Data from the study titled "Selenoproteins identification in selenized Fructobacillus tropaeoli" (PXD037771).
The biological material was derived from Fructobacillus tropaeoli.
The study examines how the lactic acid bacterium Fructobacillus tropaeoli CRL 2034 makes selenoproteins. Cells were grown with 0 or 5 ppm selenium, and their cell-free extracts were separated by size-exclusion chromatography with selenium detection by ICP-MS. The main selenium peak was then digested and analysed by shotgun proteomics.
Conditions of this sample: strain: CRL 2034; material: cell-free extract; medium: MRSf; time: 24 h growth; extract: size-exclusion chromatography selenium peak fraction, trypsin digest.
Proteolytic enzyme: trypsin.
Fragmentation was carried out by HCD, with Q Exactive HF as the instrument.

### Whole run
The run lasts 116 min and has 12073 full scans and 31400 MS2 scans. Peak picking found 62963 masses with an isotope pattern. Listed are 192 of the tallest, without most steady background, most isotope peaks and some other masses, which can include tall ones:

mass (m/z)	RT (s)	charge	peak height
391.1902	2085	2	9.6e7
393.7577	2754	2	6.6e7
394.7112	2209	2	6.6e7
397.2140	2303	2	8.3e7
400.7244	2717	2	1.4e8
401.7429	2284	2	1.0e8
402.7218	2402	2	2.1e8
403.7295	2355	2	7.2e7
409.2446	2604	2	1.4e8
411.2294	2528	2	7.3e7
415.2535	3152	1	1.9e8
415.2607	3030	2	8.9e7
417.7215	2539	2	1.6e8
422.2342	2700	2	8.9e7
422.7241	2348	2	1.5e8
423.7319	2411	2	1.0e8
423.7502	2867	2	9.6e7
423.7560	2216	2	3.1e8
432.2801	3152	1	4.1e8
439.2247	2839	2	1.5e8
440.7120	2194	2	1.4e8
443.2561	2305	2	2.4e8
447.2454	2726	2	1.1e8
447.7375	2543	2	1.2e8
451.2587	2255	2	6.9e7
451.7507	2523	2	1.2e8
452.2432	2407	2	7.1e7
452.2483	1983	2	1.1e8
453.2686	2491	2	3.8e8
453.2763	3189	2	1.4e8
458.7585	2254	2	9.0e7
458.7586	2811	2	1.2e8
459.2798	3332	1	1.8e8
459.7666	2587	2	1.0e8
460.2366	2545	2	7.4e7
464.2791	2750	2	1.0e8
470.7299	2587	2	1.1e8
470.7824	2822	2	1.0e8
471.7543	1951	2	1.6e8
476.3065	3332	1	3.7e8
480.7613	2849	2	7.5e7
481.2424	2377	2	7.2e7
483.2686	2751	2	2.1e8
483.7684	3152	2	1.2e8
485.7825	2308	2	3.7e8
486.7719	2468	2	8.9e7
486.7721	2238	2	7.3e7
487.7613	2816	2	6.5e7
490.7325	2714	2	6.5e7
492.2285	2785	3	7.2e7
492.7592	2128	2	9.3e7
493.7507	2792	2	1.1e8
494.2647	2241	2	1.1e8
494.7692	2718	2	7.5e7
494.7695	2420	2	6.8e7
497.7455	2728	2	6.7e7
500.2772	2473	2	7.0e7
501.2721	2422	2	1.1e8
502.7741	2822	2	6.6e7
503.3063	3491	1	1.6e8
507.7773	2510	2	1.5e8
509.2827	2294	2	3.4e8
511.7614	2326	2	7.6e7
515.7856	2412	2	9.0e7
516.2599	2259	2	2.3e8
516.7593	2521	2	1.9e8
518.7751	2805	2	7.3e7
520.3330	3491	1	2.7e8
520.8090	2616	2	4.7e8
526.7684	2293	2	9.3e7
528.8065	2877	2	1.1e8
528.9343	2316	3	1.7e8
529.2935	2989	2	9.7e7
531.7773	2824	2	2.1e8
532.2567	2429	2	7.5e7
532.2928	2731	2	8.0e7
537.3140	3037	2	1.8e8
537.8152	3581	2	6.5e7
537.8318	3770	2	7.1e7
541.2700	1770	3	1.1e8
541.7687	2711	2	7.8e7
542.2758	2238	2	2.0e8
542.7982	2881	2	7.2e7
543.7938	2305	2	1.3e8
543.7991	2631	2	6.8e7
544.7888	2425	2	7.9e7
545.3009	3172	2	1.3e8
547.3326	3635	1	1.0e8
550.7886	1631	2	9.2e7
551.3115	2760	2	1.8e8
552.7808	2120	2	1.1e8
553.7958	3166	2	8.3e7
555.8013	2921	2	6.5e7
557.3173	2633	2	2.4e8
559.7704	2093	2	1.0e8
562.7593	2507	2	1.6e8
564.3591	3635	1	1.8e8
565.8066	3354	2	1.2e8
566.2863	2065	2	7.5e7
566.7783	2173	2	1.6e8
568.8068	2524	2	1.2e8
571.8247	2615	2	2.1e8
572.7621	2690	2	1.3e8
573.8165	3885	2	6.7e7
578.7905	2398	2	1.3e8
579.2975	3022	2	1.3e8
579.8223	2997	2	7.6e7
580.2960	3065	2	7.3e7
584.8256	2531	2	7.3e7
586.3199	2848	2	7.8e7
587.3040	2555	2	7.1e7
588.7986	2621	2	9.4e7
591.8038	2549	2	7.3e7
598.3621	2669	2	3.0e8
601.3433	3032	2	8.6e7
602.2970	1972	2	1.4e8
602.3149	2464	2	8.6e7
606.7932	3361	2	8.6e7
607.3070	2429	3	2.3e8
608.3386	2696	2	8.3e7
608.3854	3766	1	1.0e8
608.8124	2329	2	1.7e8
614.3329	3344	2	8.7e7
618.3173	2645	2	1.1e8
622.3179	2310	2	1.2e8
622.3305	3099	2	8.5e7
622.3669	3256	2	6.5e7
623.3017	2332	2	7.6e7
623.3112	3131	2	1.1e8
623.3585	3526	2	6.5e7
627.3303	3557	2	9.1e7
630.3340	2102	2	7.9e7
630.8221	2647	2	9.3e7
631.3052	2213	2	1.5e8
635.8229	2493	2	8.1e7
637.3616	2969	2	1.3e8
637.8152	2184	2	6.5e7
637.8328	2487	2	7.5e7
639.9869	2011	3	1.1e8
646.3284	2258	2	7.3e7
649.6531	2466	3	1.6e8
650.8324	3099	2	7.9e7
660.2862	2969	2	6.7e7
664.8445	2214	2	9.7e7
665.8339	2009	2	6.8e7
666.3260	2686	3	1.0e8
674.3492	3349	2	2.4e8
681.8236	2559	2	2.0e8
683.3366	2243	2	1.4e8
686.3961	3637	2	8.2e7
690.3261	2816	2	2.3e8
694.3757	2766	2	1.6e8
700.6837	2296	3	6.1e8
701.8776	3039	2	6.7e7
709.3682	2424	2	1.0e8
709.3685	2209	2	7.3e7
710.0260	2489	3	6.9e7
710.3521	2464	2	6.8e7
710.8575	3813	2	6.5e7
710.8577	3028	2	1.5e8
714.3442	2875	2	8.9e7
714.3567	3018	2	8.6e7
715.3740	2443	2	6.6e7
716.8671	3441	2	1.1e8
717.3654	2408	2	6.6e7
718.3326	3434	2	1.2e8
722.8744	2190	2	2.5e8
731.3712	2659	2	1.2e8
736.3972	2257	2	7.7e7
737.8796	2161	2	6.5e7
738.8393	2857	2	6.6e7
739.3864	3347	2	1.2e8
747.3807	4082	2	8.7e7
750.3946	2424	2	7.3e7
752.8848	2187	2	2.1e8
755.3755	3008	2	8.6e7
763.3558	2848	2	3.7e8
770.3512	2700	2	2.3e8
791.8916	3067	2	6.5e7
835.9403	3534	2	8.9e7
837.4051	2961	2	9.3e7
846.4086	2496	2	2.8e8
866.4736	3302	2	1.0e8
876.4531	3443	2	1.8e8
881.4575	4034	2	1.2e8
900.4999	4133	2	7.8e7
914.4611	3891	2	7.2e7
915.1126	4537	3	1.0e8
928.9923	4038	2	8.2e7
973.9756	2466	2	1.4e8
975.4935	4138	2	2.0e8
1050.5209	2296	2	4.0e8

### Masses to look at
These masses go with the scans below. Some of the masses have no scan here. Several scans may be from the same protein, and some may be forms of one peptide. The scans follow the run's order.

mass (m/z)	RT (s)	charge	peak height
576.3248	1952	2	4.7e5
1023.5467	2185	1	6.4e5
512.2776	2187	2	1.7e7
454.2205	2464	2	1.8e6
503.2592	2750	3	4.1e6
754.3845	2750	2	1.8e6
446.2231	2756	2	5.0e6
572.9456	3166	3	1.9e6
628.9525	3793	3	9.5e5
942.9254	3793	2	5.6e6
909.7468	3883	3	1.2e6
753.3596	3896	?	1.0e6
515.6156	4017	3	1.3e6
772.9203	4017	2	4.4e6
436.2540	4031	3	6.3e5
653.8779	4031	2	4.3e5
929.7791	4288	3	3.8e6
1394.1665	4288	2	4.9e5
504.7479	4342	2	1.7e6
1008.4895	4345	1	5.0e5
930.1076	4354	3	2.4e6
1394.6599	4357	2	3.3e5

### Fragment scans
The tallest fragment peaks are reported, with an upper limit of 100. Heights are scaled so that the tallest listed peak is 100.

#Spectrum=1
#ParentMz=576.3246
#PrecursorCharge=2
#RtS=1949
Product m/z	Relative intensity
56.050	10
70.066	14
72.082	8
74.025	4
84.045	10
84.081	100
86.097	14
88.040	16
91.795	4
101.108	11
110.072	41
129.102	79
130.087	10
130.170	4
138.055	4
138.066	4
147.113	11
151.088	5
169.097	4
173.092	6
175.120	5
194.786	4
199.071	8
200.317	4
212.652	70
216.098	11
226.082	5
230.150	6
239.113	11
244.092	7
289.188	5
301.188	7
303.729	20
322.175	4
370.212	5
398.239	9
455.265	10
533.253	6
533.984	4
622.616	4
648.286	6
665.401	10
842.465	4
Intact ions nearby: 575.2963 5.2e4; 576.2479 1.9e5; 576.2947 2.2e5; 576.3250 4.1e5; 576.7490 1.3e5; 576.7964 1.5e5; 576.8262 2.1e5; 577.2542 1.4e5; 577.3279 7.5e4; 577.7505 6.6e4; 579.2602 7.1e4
Rank 1: KTADAPLGPGPK
Estimated confidence: near certain
Source protein: Acetylornithine deacetylase/Succinyl-diaminopimelate desuccinylase or related deacylase (ArgE) (FTRO_0013150, A0A3F3H6M6)
Matched peaks: 70.07 Imm-P, 84.08 Imm-K-NH3, 86.10 Imm-L/I, 88.04 Imm-D, 101.11 a1+, 129.10 y1-H2O+, 130.09 y1-NH3+, 147.11 y1+, 230.15 b2+, 301.19 b3+, 398.24 y4+, 455.27 y5+, 665.40 y7+

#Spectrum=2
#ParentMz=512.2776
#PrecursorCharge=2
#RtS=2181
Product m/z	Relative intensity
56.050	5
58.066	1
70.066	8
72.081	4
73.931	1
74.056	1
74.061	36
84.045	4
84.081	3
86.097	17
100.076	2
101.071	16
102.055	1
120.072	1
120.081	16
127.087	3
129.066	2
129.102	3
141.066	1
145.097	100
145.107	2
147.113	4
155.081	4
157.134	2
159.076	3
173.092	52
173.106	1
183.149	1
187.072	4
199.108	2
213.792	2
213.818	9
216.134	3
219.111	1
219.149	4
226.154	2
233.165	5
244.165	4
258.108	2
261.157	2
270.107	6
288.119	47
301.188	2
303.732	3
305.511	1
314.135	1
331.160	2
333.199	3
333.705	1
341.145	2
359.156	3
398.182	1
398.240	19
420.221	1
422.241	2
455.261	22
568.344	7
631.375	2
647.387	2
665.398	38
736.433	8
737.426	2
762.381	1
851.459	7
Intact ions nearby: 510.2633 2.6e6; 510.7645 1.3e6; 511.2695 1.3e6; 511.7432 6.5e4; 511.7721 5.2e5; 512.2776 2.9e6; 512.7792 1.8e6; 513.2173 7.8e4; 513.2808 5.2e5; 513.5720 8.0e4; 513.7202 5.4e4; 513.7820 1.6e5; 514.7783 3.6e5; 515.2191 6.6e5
Relative to scan 1, this peptide measures about 128.09 Da lighter. Shared peaks include scan 1's y1+, y4+, y5+ and y7+. Shifted by that mass: that scan's b3+ to 173.09 (b2+ here).
Rank 1: TADAPLGPGPK
Estimated confidence: near certain
Source protein: Acetylornithine deacetylase/Succinyl-diaminopimelate desuccinylase or related deacylase (ArgE) (FTRO_0013150, A0A3F3H6M6)
Matched peaks: 70.07 Imm-P, 74.06 a1+, 84.08 Imm-K-NH3, 86.10 Imm-L/I, 129.10 y1-H2O+, 145.10 a2+, 147.11 y1+, 155.08 b2-H2O+, 159.08 int. AD-CO, 173.09 b2+, 187.07 int. AD, 226.15 y2-H2O+, 244.17 y2+, 258.11 int. ADA, 270.11 b3-H2O+, 288.12 b3+, 301.19 y3+, 331.16 a4+, 333.20 y7++, 341.15 b4-H2O+, 359.16 b4+, 398.24 y4+, 422.24 int. PLGPG, 455.26 y5+, 568.34 y6+, 665.40 y7+, 736.43 y8+, 762.38 b9-H2O+, 851.46 y9+

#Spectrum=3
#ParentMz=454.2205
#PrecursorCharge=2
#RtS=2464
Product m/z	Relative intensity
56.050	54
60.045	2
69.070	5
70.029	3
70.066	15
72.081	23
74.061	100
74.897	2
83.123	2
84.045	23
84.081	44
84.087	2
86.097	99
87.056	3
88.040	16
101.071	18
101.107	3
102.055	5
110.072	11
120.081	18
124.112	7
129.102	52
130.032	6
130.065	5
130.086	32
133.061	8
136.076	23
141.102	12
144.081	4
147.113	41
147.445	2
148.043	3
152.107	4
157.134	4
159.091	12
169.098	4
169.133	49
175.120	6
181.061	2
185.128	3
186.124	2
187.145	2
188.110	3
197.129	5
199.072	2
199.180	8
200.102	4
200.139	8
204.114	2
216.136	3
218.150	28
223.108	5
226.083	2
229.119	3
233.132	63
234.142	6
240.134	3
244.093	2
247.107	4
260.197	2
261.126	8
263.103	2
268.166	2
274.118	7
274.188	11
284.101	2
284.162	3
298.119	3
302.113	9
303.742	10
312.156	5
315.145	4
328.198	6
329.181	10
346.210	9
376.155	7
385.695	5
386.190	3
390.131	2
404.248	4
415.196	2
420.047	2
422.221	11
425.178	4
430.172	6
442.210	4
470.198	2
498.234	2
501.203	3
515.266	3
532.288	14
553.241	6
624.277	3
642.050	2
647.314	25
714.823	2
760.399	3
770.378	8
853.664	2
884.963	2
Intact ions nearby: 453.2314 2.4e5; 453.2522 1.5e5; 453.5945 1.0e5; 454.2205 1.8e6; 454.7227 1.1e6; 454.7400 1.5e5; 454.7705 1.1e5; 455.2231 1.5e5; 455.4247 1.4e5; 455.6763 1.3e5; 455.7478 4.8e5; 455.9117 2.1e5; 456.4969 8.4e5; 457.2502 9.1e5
Rank 1: M[+15.9949]IDWQAK
Estimated confidence: near certain
Source protein: Acetylornithine deacetylase/Succinyl-diaminopimelate desuccinylase or related deacylase (ArgE) (FTRO_0013150, A0A3F3H6M6)
Matched peaks: 84.05 Imm-Q-NH3, 84.08 Imm-K-NH3, 86.10 Imm-L/I, 88.04 Imm-D, 101.07 Imm-Q, 101.11 Imm-K, 129.10 y1-H2O+, 130.09 y1-NH3+, 147.11 y1+, 159.09 Imm-W, 197.13 b2-CH4SO+, 200.14 y2-H2O+, 218.15 y2+, 233.13 a2+, 261.13 b2+, 312.16 b3-CH4SO+, 328.20 y3-H2O+, 329.18 y3-NH3+, 346.21 y3+, 376.16 b3+, 415.20 int. IDW, 422.22 prec-CH4SO++, 430.17 int. DWQ, 498.23 b4-CH4SO+, 515.27 y4-NH3+, 532.29 y4+, 647.31 y5+, 760.40 y6+

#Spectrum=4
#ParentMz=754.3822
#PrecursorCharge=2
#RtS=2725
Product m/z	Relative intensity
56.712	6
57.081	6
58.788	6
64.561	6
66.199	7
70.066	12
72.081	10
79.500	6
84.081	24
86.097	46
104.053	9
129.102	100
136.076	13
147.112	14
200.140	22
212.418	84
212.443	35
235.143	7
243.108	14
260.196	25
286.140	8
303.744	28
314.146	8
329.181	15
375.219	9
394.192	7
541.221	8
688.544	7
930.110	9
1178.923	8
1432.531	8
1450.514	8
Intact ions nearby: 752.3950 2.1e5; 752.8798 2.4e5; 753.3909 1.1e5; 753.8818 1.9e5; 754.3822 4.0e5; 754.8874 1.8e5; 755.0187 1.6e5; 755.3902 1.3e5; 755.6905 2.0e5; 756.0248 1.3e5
Rank 1: AKEEEQAYLADLK
Estimated confidence: very likely
Source protein: Acetylornithine deacetylase/Succinyl-diaminopimelate desuccinylase or related deacylase (ArgE) (FTRO_0013150, A0A3F3H6M6)
Matched peaks: 84.08 Imm-K-NH3, 86.10 Imm-L/I, 129.10 y1-H2O+, 136.08 Imm-Y, 147.11 y1+, 200.14 b2+, 260.20 y2+, 329.18 b3+, 375.22 y3+

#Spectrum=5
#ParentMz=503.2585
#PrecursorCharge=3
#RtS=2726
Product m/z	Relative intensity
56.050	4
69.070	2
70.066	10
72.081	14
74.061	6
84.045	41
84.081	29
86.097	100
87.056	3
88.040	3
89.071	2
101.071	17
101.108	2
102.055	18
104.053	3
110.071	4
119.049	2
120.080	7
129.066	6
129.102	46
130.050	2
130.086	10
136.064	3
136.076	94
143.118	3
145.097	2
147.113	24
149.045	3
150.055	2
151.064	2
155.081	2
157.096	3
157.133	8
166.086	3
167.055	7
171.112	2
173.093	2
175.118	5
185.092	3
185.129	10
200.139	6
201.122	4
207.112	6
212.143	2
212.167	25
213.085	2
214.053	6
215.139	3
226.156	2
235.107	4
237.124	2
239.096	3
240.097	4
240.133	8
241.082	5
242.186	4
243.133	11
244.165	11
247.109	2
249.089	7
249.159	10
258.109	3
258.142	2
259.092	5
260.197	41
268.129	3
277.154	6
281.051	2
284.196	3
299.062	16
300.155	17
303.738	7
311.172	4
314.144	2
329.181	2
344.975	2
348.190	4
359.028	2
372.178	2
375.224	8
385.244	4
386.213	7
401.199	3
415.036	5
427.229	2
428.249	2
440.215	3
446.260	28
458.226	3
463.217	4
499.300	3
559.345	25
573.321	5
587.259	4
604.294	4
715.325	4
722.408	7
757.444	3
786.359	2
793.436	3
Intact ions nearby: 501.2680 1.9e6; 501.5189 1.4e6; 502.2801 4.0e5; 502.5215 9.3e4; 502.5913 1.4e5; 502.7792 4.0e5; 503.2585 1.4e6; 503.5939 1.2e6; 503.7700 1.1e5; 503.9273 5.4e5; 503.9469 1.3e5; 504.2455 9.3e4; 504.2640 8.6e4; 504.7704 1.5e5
Same neutral mass as scan 4, at another charge and at about the same time. Recurring here: that scan's b2+, b3+, y1+, y2+ and y3+.
Rank 1: AKEEEQAYLADLK
Estimated confidence: near certain
Source protein: Acetylornithine deacetylase/Succinyl-diaminopimelate desuccinylase or related deacylase (ArgE) (FTRO_0013150, A0A3F3H6M6)
Matched peaks: 74.06 y1++, 84.05 Imm-E-H2O, 84.08 Imm-K-NH3, 86.10 Imm-L/I, 88.04 Imm-D, 101.07 Imm-Q, 101.11 Imm-K, 102.06 Imm-E, 129.10 y1-H2O+, 130.09 y1-NH3+, 136.08 Imm-Y, 147.11 y1+, 157.13 int. LA-CO, 185.13 int. LA, 200.14 b2+, 207.11 int. AY-CO, 235.11 int. AY, 240.10 int. EQ-H2O, 240.13 int. KE-H2O, 241.08 int. EE-H2O, 242.19 y2-H2O+, 249.16 int. YL-CO, 258.11 int. EQ, 258.14 int. KE, 259.09 int. EE, 260.20 y2+, 277.15 int. YL, 300.16 int. LAD, 311.17 b3-H2O+, 329.18 b3+, 348.19 int. AYL, 375.22 y3+, 428.25 y4-H2O+, 440.22 b4-H2O+, 446.26 y4+, 458.23 b4+, 463.22 int. YLAD, 559.35 y5+, 587.26 b5+, 715.33 b6+, 722.41 y6+, 786.36 b7+, 793.44 y7+

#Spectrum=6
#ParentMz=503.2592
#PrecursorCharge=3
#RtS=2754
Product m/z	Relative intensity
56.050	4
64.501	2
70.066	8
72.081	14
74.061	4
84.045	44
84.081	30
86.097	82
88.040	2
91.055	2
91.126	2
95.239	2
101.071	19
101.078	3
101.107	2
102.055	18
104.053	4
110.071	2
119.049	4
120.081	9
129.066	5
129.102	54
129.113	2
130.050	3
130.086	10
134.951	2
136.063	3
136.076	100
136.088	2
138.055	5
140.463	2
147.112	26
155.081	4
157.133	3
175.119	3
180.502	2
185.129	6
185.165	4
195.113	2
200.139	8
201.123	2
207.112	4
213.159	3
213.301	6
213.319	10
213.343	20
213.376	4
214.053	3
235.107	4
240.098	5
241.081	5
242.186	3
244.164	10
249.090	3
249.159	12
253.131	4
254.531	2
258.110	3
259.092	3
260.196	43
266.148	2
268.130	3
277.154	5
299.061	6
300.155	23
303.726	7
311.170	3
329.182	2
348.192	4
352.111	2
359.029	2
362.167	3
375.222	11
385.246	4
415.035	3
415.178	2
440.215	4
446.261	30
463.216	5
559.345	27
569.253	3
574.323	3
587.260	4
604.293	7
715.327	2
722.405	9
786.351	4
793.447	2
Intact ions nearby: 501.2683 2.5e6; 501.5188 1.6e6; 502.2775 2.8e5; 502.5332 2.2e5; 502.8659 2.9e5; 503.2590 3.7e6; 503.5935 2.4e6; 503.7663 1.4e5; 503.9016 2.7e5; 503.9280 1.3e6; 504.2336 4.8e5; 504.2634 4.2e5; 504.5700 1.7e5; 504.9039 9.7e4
The same precursor as scan 5 and at about the same time. Shared peaks include scan 5's y1+, y1++, y2+, y3+, y4+, y5+, y6+ and y7+.
Rank 1: AKEEEQAYLADLK
Estimated confidence: near certain
Source protein: Acetylornithine deacetylase/Succinyl-diaminopimelate desuccinylase or related deacylase (ArgE) (FTRO_0013150, A0A3F3H6M6)
Matched peaks: 74.06 y1++, 84.05 Imm-E-H2O, 84.08 Imm-K-NH3, 86.10 Imm-L/I, 88.04 Imm-D, 101.07 Imm-Q, 101.11 Imm-K, 102.06 Imm-E, 129.10 y1-H2O+, 130.09 y1-NH3+, 136.08 Imm-Y, 147.11 y1+, 157.13 int. LA-CO, 185.13 int. LA, 200.14 b2+, 207.11 int. AY-CO, 235.11 int. AY, 240.10 int. EQ-H2O, 241.08 int. EE-H2O, 242.19 y2-H2O+, 249.16 int. YL-CO, 258.11 int. EQ, 259.09 int. EE, 260.20 y2+, 277.15 int. YL, 300.16 int. LAD, 311.17 b3-H2O+, 329.18 b3+, 348.19 int. AYL, 375.22 y3+, 440.22 b4-H2O+, 446.26 y4+, 463.22 int. YLAD, 559.35 y5+, 569.25 b5-H2O+, 587.26 b5+, 715.33 b6+, 722.41 y6+, 786.35 b7+, 793.45 y7+

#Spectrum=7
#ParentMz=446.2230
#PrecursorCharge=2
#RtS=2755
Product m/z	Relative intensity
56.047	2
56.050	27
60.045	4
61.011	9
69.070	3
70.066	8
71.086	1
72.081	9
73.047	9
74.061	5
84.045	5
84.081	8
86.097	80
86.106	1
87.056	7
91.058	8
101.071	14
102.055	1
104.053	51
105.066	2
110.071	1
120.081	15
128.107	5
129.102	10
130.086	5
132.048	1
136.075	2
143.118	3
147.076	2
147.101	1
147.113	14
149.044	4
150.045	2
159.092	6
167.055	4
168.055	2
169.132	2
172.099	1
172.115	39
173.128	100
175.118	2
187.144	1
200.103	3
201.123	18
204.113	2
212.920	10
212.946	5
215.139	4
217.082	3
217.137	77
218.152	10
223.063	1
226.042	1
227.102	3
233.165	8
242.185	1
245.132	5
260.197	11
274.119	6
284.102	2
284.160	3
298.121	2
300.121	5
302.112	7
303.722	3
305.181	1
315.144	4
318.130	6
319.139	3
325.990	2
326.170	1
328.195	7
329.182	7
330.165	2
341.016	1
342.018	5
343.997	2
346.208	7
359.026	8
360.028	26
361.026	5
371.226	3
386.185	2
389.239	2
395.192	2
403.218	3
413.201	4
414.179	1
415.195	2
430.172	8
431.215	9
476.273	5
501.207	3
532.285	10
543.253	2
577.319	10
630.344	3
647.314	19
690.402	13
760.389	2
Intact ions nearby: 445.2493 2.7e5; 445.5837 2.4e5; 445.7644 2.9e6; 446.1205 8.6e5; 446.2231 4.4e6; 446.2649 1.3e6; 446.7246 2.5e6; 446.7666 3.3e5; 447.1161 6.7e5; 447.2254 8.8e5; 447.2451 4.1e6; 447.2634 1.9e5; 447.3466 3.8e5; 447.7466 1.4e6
Against scan 3, the neutral mass is about 16.00 Da lighter. The peaks in common include scan 3's y1+, y2+, y3+, y4+ and y5+. Shifted by that mass: scan 3's b2+ to 245.13.
Rank 1: MIDWQAK
Estimated confidence: near certain
Source protein: Acetylornithine deacetylase/Succinyl-diaminopimelate desuccinylase or related deacylase (ArgE) (FTRO_0013150, A0A3F3H6M6)
Matched peaks: 84.05 Imm-Q-NH3, 84.08 Imm-K-NH3, 86.10 Imm-L/I, 101.07 Imm-Q, 104.05 Imm-M, 129.10 y1-H2O+, 130.09 y1-NH3+, 147.11 y1+, 159.09 Imm-W, 201.12 y2-NH3+, 217.14 a2+, 218.15 y2+, 245.13 b2+, 328.20 y3-H2O+, 329.18 y3-NH3+, 346.21 y3+, 386.19 int. WQA, 415.20 int. IDW, 430.17 int. DWQ, 501.21 int. DWQA, 532.29 y4+, 543.25 int. IDWQ, 647.31 y5+

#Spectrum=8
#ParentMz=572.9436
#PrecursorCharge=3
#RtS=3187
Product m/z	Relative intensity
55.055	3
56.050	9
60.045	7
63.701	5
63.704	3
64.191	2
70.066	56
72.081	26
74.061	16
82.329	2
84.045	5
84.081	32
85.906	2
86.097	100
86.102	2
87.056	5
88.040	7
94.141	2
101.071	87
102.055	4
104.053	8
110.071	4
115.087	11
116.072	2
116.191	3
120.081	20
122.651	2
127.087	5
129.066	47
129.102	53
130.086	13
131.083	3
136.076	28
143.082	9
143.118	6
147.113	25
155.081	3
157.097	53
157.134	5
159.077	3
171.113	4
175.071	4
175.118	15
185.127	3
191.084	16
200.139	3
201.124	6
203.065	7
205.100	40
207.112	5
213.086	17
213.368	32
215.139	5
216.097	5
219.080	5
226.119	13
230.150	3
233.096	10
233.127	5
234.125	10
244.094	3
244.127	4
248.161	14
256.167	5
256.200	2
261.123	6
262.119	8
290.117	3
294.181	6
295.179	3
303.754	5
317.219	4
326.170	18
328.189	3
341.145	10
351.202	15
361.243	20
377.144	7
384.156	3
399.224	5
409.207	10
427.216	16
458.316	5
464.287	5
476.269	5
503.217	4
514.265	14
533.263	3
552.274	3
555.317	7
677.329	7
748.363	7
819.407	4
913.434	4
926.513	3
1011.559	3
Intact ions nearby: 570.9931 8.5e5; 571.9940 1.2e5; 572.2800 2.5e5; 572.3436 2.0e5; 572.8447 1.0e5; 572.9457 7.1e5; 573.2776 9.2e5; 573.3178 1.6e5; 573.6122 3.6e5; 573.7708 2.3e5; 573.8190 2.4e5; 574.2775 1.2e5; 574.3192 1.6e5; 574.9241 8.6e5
Rank 1: GASDDKGPGLAAYYGFK
Estimated confidence: near certain
Source protein: Acetylornithine deacetylase/Succinyl-diaminopimelate desuccinylase or related deacylase (ArgE) (FTRO_0013150, A0A3F3H6M6)
Matched peaks: 60.05 Imm-S, 70.07 Imm-P, 74.06 y1++, 84.08 Imm-K-NH3, 86.10 Imm-L/I, 88.04 Imm-D, 101.07 a2+, 120.08 Imm-F, 129.07 b2+, 129.10 y1-H2O+, 130.09 y1-NH3+, 136.08 Imm-Y, 147.11 y1+, 216.10 b3+, 256.17 int. LAA, 294.18 y2+, 351.20 y3+, 384.16 int. YYG, 514.27 y4+, 677.33 y5+, 748.36 y6+, 819.41 y7+

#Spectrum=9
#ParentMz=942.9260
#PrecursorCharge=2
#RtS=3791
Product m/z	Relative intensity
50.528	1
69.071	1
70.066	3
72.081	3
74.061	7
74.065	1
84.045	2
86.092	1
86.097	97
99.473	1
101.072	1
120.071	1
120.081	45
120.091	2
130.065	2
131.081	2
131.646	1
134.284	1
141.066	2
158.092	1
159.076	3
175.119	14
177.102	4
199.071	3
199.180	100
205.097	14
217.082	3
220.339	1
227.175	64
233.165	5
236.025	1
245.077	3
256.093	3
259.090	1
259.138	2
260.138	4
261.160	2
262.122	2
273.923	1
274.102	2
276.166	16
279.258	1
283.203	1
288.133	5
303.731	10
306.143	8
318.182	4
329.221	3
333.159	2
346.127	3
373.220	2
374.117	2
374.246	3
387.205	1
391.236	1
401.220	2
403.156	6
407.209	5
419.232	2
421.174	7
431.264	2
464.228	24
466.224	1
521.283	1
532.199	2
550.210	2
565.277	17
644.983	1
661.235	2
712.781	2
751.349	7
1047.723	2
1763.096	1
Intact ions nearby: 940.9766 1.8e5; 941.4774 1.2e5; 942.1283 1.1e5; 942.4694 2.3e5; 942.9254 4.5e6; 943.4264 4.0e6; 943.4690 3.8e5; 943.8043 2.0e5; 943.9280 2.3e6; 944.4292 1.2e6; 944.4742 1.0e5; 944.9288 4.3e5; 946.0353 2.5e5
Rank 1: LIFGTDEENDWTGMTR
Estimated confidence: near certain
Source protein: Acetylornithine deacetylase/Succinyl-diaminopimelate desuccinylase or related deacylase (ArgE) (FTRO_0013150, A0A3F3H6M6)
Matched peaks: 74.06 Imm-T, 84.05 Imm-E-H2O, 86.10 Imm-L/I, 120.08 Imm-F, 131.08 int. GT-CO, 141.07 int. GT-H2O, 158.09 y1-NH3+, 159.08 int. GT, 175.12 y1+, 177.10 int. FG-CO, 199.07 int. TD-H2O, 199.18 a2+, 205.10 int. FG, 217.08 int. TD, 227.18 b2+, 233.17 int. IF-CO, 245.08 int. DE, 256.09 int. GTD-H2O, 259.09 int. EE, 259.14 y2-NH3+, 260.14 int. WT-CO, 261.16 int. IF, 274.10 int. GTD, 276.17 y2+, 288.13 int. WT, 306.14 int. FGT, 318.18 int. IFG, 374.12 int. DEE, 374.25 b3+, 407.21 y3+, 421.17 int. FGTD, 431.26 b4+, 464.23 y4+, 565.28 y5+, 751.35 y6+

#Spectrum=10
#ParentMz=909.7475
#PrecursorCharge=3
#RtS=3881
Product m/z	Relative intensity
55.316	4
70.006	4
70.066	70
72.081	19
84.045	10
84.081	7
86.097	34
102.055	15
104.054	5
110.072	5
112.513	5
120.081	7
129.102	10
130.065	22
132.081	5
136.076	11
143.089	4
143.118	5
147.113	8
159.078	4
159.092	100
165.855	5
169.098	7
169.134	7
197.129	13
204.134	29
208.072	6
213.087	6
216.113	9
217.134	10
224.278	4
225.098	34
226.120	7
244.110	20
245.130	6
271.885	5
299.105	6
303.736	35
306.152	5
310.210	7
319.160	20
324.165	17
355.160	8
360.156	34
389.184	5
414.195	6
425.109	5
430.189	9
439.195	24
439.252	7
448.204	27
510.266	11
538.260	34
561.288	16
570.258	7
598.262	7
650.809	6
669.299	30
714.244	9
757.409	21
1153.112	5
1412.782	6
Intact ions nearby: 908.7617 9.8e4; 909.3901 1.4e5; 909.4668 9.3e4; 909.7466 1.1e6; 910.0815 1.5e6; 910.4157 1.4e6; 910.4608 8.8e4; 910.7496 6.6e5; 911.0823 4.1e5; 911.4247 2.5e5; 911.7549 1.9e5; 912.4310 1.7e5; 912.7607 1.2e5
Rank 1: SHVDVMPAGEGWETDPFDPVIEDGK
Estimated confidence: near certain
Source protein: Acetylornithine deacetylase/Succinyl-diaminopimelate desuccinylase or related deacylase (ArgE) (FTRO_0013150, A0A3F3H6M6)
Matched peaks: 70.07 Imm-P, 72.08 Imm-V, 84.05 Imm-E-H2O, 84.08 Imm-K-NH3, 86.10 Imm-L/I, 102.06 Imm-E, 104.05 Imm-M, 110.07 Imm-H, 120.08 Imm-F, 129.10 y1-H2O+, 147.11 y1+, 159.09 Imm-W, 169.10 int. PA, 169.13 int. PV-CO, 197.13 int. PV, 204.13 y2+, 213.09 int. DP, 216.11 int. GW-CO, 217.13 int. PF-CO, 225.10 b2+, 226.12 int. PAG, 244.11 int. GW, 245.13 int. PF, 306.15 b3-H2O+, 310.21 int. PVI, 319.16 y3+, 324.17 b3+, 355.16 int. PAGE, 360.16 int. DPF, 430.19 y4-H2O+, 439.20 b4+, 439.25 int. PVIE, 448.20 y4+, 510.27 a5+, 538.26 b5+, 561.29 y5+, 598.26 int. PAGEGW, 669.30 b6+, 757.41 y7+

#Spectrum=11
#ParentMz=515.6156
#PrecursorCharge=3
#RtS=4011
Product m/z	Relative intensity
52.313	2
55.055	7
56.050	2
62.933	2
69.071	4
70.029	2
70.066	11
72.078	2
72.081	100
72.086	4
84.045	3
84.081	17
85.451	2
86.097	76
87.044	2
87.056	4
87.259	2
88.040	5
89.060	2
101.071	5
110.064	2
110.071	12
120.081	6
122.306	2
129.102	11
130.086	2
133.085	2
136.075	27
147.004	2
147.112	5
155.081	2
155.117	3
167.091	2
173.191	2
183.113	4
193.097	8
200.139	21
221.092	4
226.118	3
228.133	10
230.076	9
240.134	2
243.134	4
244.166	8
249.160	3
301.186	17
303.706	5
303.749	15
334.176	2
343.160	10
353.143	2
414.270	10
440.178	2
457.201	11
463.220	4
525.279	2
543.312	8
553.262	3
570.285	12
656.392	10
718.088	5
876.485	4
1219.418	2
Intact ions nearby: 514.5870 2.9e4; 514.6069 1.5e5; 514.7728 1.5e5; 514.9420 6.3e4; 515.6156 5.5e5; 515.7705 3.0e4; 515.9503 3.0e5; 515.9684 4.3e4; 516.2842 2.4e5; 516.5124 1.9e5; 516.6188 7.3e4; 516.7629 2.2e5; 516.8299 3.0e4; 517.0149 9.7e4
Rank 1: NIDNLVGYIEIGPK
Estimated confidence: near certain
Source protein: Acetylornithine deacetylase/Succinyl-diaminopimelate desuccinylase or related deacylase (ArgE) (FTRO_0013150, A0A3F3H6M6)
Matched peaks: 70.07 Imm-P, 72.08 Imm-V, 84.05 Imm-E-H2O, 84.08 Imm-K-NH3, 86.10 Imm-L/I, 87.06 a1+, 88.04 Imm-D, 129.10 y1-H2O+, 130.09 y1-NH3+, 136.08 Imm-Y, 147.11 y1+, 155.08 int. GP, 193.10 int. GY-CO, 200.14 a2+, 221.09 int. GY, 228.13 b2+, 230.08 int. DN, 243.13 int. IE, 244.17 y2+, 301.19 y3+, 334.18 int. GYI, 343.16 b3+, 414.27 y4+, 440.18 b4-NH3+, 457.20 b4+, 463.22 int. GYIE, 543.31 y5+, 553.26 b5-NH3+, 570.29 b5+, 656.39 y6+, 876.49 y8+

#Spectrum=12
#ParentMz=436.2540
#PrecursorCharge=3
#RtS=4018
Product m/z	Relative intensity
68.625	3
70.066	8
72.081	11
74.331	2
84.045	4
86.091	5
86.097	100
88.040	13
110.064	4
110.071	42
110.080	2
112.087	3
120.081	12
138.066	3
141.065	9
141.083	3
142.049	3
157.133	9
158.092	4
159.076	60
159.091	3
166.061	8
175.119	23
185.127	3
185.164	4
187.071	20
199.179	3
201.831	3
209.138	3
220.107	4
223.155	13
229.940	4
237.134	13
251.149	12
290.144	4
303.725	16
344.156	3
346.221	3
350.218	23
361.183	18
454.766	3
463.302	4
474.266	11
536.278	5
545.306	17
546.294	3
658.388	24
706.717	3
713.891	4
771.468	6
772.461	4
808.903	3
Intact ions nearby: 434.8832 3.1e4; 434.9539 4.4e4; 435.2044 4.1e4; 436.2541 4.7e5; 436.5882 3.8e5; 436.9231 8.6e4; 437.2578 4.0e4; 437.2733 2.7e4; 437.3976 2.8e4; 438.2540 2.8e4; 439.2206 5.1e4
Rank 1: DALVHILALADR
Estimated confidence: near certain
Source protein: Acetylornithine deacetylase/Succinyl-diaminopimelate desuccinylase or related deacylase (ArgE) (FTRO_0013150, A0A3F3H6M6)
Matched peaks: 72.08 Imm-V, 86.10 Imm-L/I, 88.04 a1+, 110.07 Imm-H, 112.09 Imm-R-NH3, 157.13 int. AL-CO, 158.09 y1-NH3+, 159.08 a2+, 175.12 y1+, 185.13 int. AL, 187.07 b2+, 209.14 int. VH-CO, 223.16 int. HI-CO, 237.13 int. VH, 251.15 int. HI, 290.14 y2+, 344.16 y3-NH3+, 350.22 int. LVH, 361.18 y3+, 454.77 y8++, 463.30 int. LVHI, 474.27 y4+, 536.28 b5+, 545.31 y5+, 658.39 y6+, 771.47 y7+

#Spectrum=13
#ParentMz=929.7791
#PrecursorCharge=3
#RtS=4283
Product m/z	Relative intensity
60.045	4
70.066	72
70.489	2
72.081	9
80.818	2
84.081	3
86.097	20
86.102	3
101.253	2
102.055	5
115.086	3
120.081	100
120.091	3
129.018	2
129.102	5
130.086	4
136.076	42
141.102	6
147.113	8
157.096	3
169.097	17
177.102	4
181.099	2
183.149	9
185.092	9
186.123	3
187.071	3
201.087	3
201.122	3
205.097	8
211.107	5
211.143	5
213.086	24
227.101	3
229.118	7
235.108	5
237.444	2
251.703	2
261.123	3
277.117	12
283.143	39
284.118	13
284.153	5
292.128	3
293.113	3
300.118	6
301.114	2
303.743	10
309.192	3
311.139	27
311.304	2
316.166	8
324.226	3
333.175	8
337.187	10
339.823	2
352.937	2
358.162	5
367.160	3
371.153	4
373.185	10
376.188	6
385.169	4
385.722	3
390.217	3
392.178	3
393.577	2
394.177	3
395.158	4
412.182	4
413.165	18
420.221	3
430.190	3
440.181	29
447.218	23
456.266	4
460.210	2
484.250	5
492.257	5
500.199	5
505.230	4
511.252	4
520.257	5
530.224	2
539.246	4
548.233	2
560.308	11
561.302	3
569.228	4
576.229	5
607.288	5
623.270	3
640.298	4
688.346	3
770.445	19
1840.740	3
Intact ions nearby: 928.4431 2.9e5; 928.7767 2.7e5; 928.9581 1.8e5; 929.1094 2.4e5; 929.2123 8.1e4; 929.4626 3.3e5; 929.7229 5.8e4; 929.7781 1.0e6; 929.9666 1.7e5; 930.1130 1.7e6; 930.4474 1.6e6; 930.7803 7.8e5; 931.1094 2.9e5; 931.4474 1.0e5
Rank 1: YFEVEPAPAFGFSPDAEYPIINGEK
Estimated confidence: very likely
Source protein: Acetylornithine deacetylase/Succinyl-diaminopimelate desuccinylase or related deacylase (ArgE) (FTRO_0013150, A0A3F3H6M6)
Matched peaks: 60.05 Imm-S, 70.07 Imm-P, 72.08 Imm-V, 84.08 Imm-K-NH3, 86.10 Imm-L/I, 102.06 Imm-E, 120.08 Imm-F, 129.10 y1-H2O+, 130.09 y1-NH3+, 136.08 Imm-Y, 141.10 int. PA-CO, 147.11 y1+, 157.10 int. SP-CO, 169.10 int. PA, 177.10 int. FG-CO, 183.15 int. PI-CO, 185.09 int. SP, 187.07 int. DA, 201.09 int. AE, 201.12 int. EV-CO, 205.10 int. FG, 211.11 int. EV-H2O, 211.14 int. PI, 213.09 int. PD, 227.10 int. EP, 229.12 int. EV, 235.11 int. FS, 261.12 int. YP, 277.12 int. FE, 283.14 a2+, 292.13 int. GFS, 293.11 int. EY, 300.12 int. SPD, 301.11 int. NGE, 311.14 b2+, 316.17 int. PAF, 324.23 int. PII, 333.18 y3+, 337.19 int. PAPA, 358.16 int. EVE, 371.15 int. SPDA, 373.19 int. PAFG, 376.19 int. FEV, 385.72 y7++, 412.18 a3+, 413.17 int. PDAE, 430.19 y4-NH3+, 440.18 b3+, 447.22 y4+, 505.23 int. FEVE, 511.25 a4+, 520.26 int. PAFGF, 539.25 b4+, 560.31 y5+, 576.23 int. PDAEY, 607.29 int. PAFGFS, 770.45 y7+

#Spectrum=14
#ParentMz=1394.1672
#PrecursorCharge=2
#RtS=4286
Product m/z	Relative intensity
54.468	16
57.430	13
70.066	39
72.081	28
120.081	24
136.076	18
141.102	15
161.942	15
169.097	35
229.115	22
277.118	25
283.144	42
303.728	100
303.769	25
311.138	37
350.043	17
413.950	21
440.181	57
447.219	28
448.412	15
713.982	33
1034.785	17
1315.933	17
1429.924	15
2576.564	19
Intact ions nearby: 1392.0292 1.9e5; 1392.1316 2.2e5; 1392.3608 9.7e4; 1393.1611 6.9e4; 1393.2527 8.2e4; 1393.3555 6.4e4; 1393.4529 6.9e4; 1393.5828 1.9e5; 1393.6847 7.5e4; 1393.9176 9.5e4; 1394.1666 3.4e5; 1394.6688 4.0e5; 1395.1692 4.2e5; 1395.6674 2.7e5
Same neutral mass as scan 13, in a different charge state and at about the same time. Shared peaks include that scan's b2+, b3+ and y4+.
Rank 1: YFEVEPAPAFGFSPDAEYPIINGEK
Estimated confidence: toss-up
Source protein: Acetylornithine deacetylase/Succinyl-diaminopimelate desuccinylase or related deacylase (ArgE) (FTRO_0013150, A0A3F3H6M6), if the peptide is right
Matched peaks: 70.07 Imm-P, 72.08 Imm-V, 120.08 Imm-F, 136.08 Imm-Y, 283.14 a2+, 311.14 b2+, 440.18 b3+, 447.22 y4+

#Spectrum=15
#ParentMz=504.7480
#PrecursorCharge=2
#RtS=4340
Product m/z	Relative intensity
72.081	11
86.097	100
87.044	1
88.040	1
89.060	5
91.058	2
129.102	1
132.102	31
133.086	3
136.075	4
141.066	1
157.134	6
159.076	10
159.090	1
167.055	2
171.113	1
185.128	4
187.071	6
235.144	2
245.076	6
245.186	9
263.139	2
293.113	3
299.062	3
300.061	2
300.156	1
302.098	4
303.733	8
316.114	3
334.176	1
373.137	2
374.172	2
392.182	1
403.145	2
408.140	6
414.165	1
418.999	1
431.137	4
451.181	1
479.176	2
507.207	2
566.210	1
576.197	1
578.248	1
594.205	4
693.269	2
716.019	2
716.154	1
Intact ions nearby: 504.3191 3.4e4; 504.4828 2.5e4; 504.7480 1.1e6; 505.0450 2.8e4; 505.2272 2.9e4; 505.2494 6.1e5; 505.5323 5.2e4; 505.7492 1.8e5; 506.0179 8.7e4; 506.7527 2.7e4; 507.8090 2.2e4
Rank 1: DADEYVALL
Estimated confidence: near certain
Source protein: Acetylornithine deacetylase/Succinyl-diaminopimelate desuccinylase or related deacylase (ArgE) (FTRO_0013150, A0A3F3H6M6)
Matched peaks: 72.08 Imm-V, 86.10 Imm-L/I, 88.04 a1+, 132.10 y1+, 136.08 Imm-Y, 157.13 int. AL-CO, 159.08 a2+, 171.11 int. VA, 185.13 int. AL, 187.07 b2+, 235.14 int. YV-CO, 245.08 int. DE, 245.19 y2+, 263.14 int. YV, 293.11 int. EY, 302.10 b3+, 316.11 int. ADE, 334.18 int. YVA, 374.17 int. EYV-H2O, 392.18 int. EYV, 403.15 a4+, 408.14 int. DEY, 431.14 b4+, 479.18 int. ADEY, 507.21 int. DEYV, 566.21 a5+, 576.20 b5-H2O+, 594.21 b5+, 693.27 b6+

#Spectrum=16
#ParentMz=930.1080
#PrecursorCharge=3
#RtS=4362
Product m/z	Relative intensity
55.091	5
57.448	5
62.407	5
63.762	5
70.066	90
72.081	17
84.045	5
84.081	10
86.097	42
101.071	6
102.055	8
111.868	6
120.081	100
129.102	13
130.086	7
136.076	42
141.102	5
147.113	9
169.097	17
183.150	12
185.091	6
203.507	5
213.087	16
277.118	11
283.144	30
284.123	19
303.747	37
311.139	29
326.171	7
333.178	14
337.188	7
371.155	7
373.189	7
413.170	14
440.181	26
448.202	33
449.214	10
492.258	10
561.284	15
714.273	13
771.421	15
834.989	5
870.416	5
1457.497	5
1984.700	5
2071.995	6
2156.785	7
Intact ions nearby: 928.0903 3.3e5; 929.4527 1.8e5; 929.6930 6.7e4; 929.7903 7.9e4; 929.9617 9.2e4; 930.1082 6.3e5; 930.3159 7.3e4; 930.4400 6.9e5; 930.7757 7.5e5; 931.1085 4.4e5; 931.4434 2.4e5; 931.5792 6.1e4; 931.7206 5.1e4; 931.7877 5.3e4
Compared with scan 13, the neutral mass is about 0.99 Da heavier. The peaks in common include scan 13's b2+, b3+, y1+ and y3+. Moved by the same mass: scan 13's y4+ to 448.20, y5+ to 561.28, y7+ to 771.42.
Rank 1: YFEVEPAPAFGFSPDAEYPIIN[+0.9840]GEK
Estimated confidence: very likely
Source protein: Acetylornithine deacetylase/Succinyl-diaminopimelate desuccinylase or related deacylase (ArgE) (FTRO_0013150, A0A3F3H6M6)
Matched peaks: 70.07 Imm-P, 72.08 Imm-V, 84.05 Imm-E-H2O, 84.08 Imm-K-NH3, 86.10 Imm-L/I, 102.06 Imm-E, 120.08 Imm-F, 129.10 y1-H2O+, 130.09 y1-NH3+, 136.08 Imm-Y, 141.10 int. PA-CO, 147.11 y1+, 169.10 int. PA, 185.09 int. SP, 213.09 int. PD, 277.12 int. FE, 283.14 a2+, 284.12 int. PDA, 311.14 b2+, 326.17 int. VEP, 333.18 y3+, 337.19 int. PAPA, 371.16 int. SPDA, 373.19 int. PAFG, 440.18 b3+, 448.20 y4+, 561.28 y5+, 771.42 y7+

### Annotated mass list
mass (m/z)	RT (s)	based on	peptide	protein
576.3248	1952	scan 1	KTADAPLGPGPK	Acetylornithine deacetylase/Succinyl-diaminopimelate desuccinylase or related deacylase (ArgE) (A0A3F3H6M6)
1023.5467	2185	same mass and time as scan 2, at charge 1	TADAPLGPGPK	Acetylornithine deacetylase/Succinyl-diaminopimelate desuccinylase or related deacylase (ArgE) (A0A3F3H6M6)
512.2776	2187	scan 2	TADAPLGPGPK	Acetylornithine deacetylase/Succinyl-diaminopimelate desuccinylase or related deacylase (ArgE) (A0A3F3H6M6)
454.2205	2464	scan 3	M[+15.9949]IDWQAK	Acetylornithine deacetylase/Succinyl-diaminopimelate desuccinylase or related deacylase (ArgE) (A0A3F3H6M6)
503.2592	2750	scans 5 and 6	AKEEEQAYLADLK	Acetylornithine deacetylase/Succinyl-diaminopimelate desuccinylase or related deacylase (ArgE) (A0A3F3H6M6)
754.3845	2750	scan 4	AKEEEQAYLADLK	Acetylornithine deacetylase/Succinyl-diaminopimelate desuccinylase or related deacylase (ArgE) (A0A3F3H6M6)
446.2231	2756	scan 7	MIDWQAK	Acetylornithine deacetylase/Succinyl-diaminopimelate desuccinylase or related deacylase (ArgE) (A0A3F3H6M6)
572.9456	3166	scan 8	GASDDKGPGLAAYYGFK	Acetylornithine deacetylase/Succinyl-diaminopimelate desuccinylase or related deacylase (ArgE) (A0A3F3H6M6)
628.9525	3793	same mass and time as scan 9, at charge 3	LIFGTDEENDWTGMTR	Acetylornithine deacetylase/Succinyl-diaminopimelate desuccinylase or related deacylase (ArgE) (A0A3F3H6M6)
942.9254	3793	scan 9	LIFGTDEENDWTGMTR	Acetylornithine deacetylase/Succinyl-diaminopimelate desuccinylase or related deacylase (ArgE) (A0A3F3H6M6)
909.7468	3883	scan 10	SHVDVMPAGEGWETDPFDPVIEDGK	Acetylornithine deacetylase/Succinyl-diaminopimelate desuccinylase or related deacylase (ArgE) (A0A3F3H6M6)
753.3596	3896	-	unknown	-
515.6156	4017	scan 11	NIDNLVGYIEIGPK	Acetylornithine deacetylase/Succinyl-diaminopimelate desuccinylase or related deacylase (ArgE) (A0A3F3H6M6)
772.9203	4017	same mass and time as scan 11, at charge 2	NIDNLVGYIEIGPK	Acetylornithine deacetylase/Succinyl-diaminopimelate desuccinylase or related deacylase (ArgE) (A0A3F3H6M6)
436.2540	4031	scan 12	DALVHILALADR	Acetylornithine deacetylase/Succinyl-diaminopimelate desuccinylase or related deacylase (ArgE) (A0A3F3H6M6)
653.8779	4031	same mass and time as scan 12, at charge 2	DALVHILALADR	Acetylornithine deacetylase/Succinyl-diaminopimelate desuccinylase or related deacylase (ArgE) (A0A3F3H6M6)
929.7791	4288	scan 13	YFEVEPAPAFGFSPDAEYPIINGEK	Acetylornithine deacetylase/Succinyl-diaminopimelate desuccinylase or related deacylase (ArgE) (A0A3F3H6M6)
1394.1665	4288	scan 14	YFEVEPAPAFGFSPDAEYPIINGEK (uncertain)	Acetylornithine deacetylase/Succinyl-diaminopimelate desuccinylase or related deacylase (ArgE) (A0A3F3H6M6), if the peptide is right
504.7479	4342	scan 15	DADEYVALL	Acetylornithine deacetylase/Succinyl-diaminopimelate desuccinylase or related deacylase (ArgE) (A0A3F3H6M6)
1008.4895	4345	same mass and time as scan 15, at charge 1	DADEYVALL	Acetylornithine deacetylase/Succinyl-diaminopimelate desuccinylase or related deacylase (ArgE) (A0A3F3H6M6)
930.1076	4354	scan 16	YFEVEPAPAFGFSPDAEYPIIN[+0.9840]GEK	Acetylornithine deacetylase/Succinyl-diaminopimelate desuccinylase or related deacylase (ArgE) (A0A3F3H6M6)
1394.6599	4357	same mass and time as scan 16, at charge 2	YFEVEPAPAFGFSPDAEYPIIN[+0.9840]GEK	Acetylornithine deacetylase/Succinyl-diaminopimelate desuccinylase or related deacylase (ArgE) (A0A3F3H6M6)

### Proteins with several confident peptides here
- Scans 1, 2, 3, 4, 5, 6, 7, 8, 9, 10, 11, 12, 13, 15 and 16: 11 peptides of Acetylornithine deacetylase/Succinyl-diaminopimelate desuccinylase or related deacylase (ArgE) (FTRO_0013150, A0A3F3H6M6). These scans cover residues 1-20, 34-57, 64-111, 116-132 and 147-187 of its 471 residues. Scan 14 may belong here too.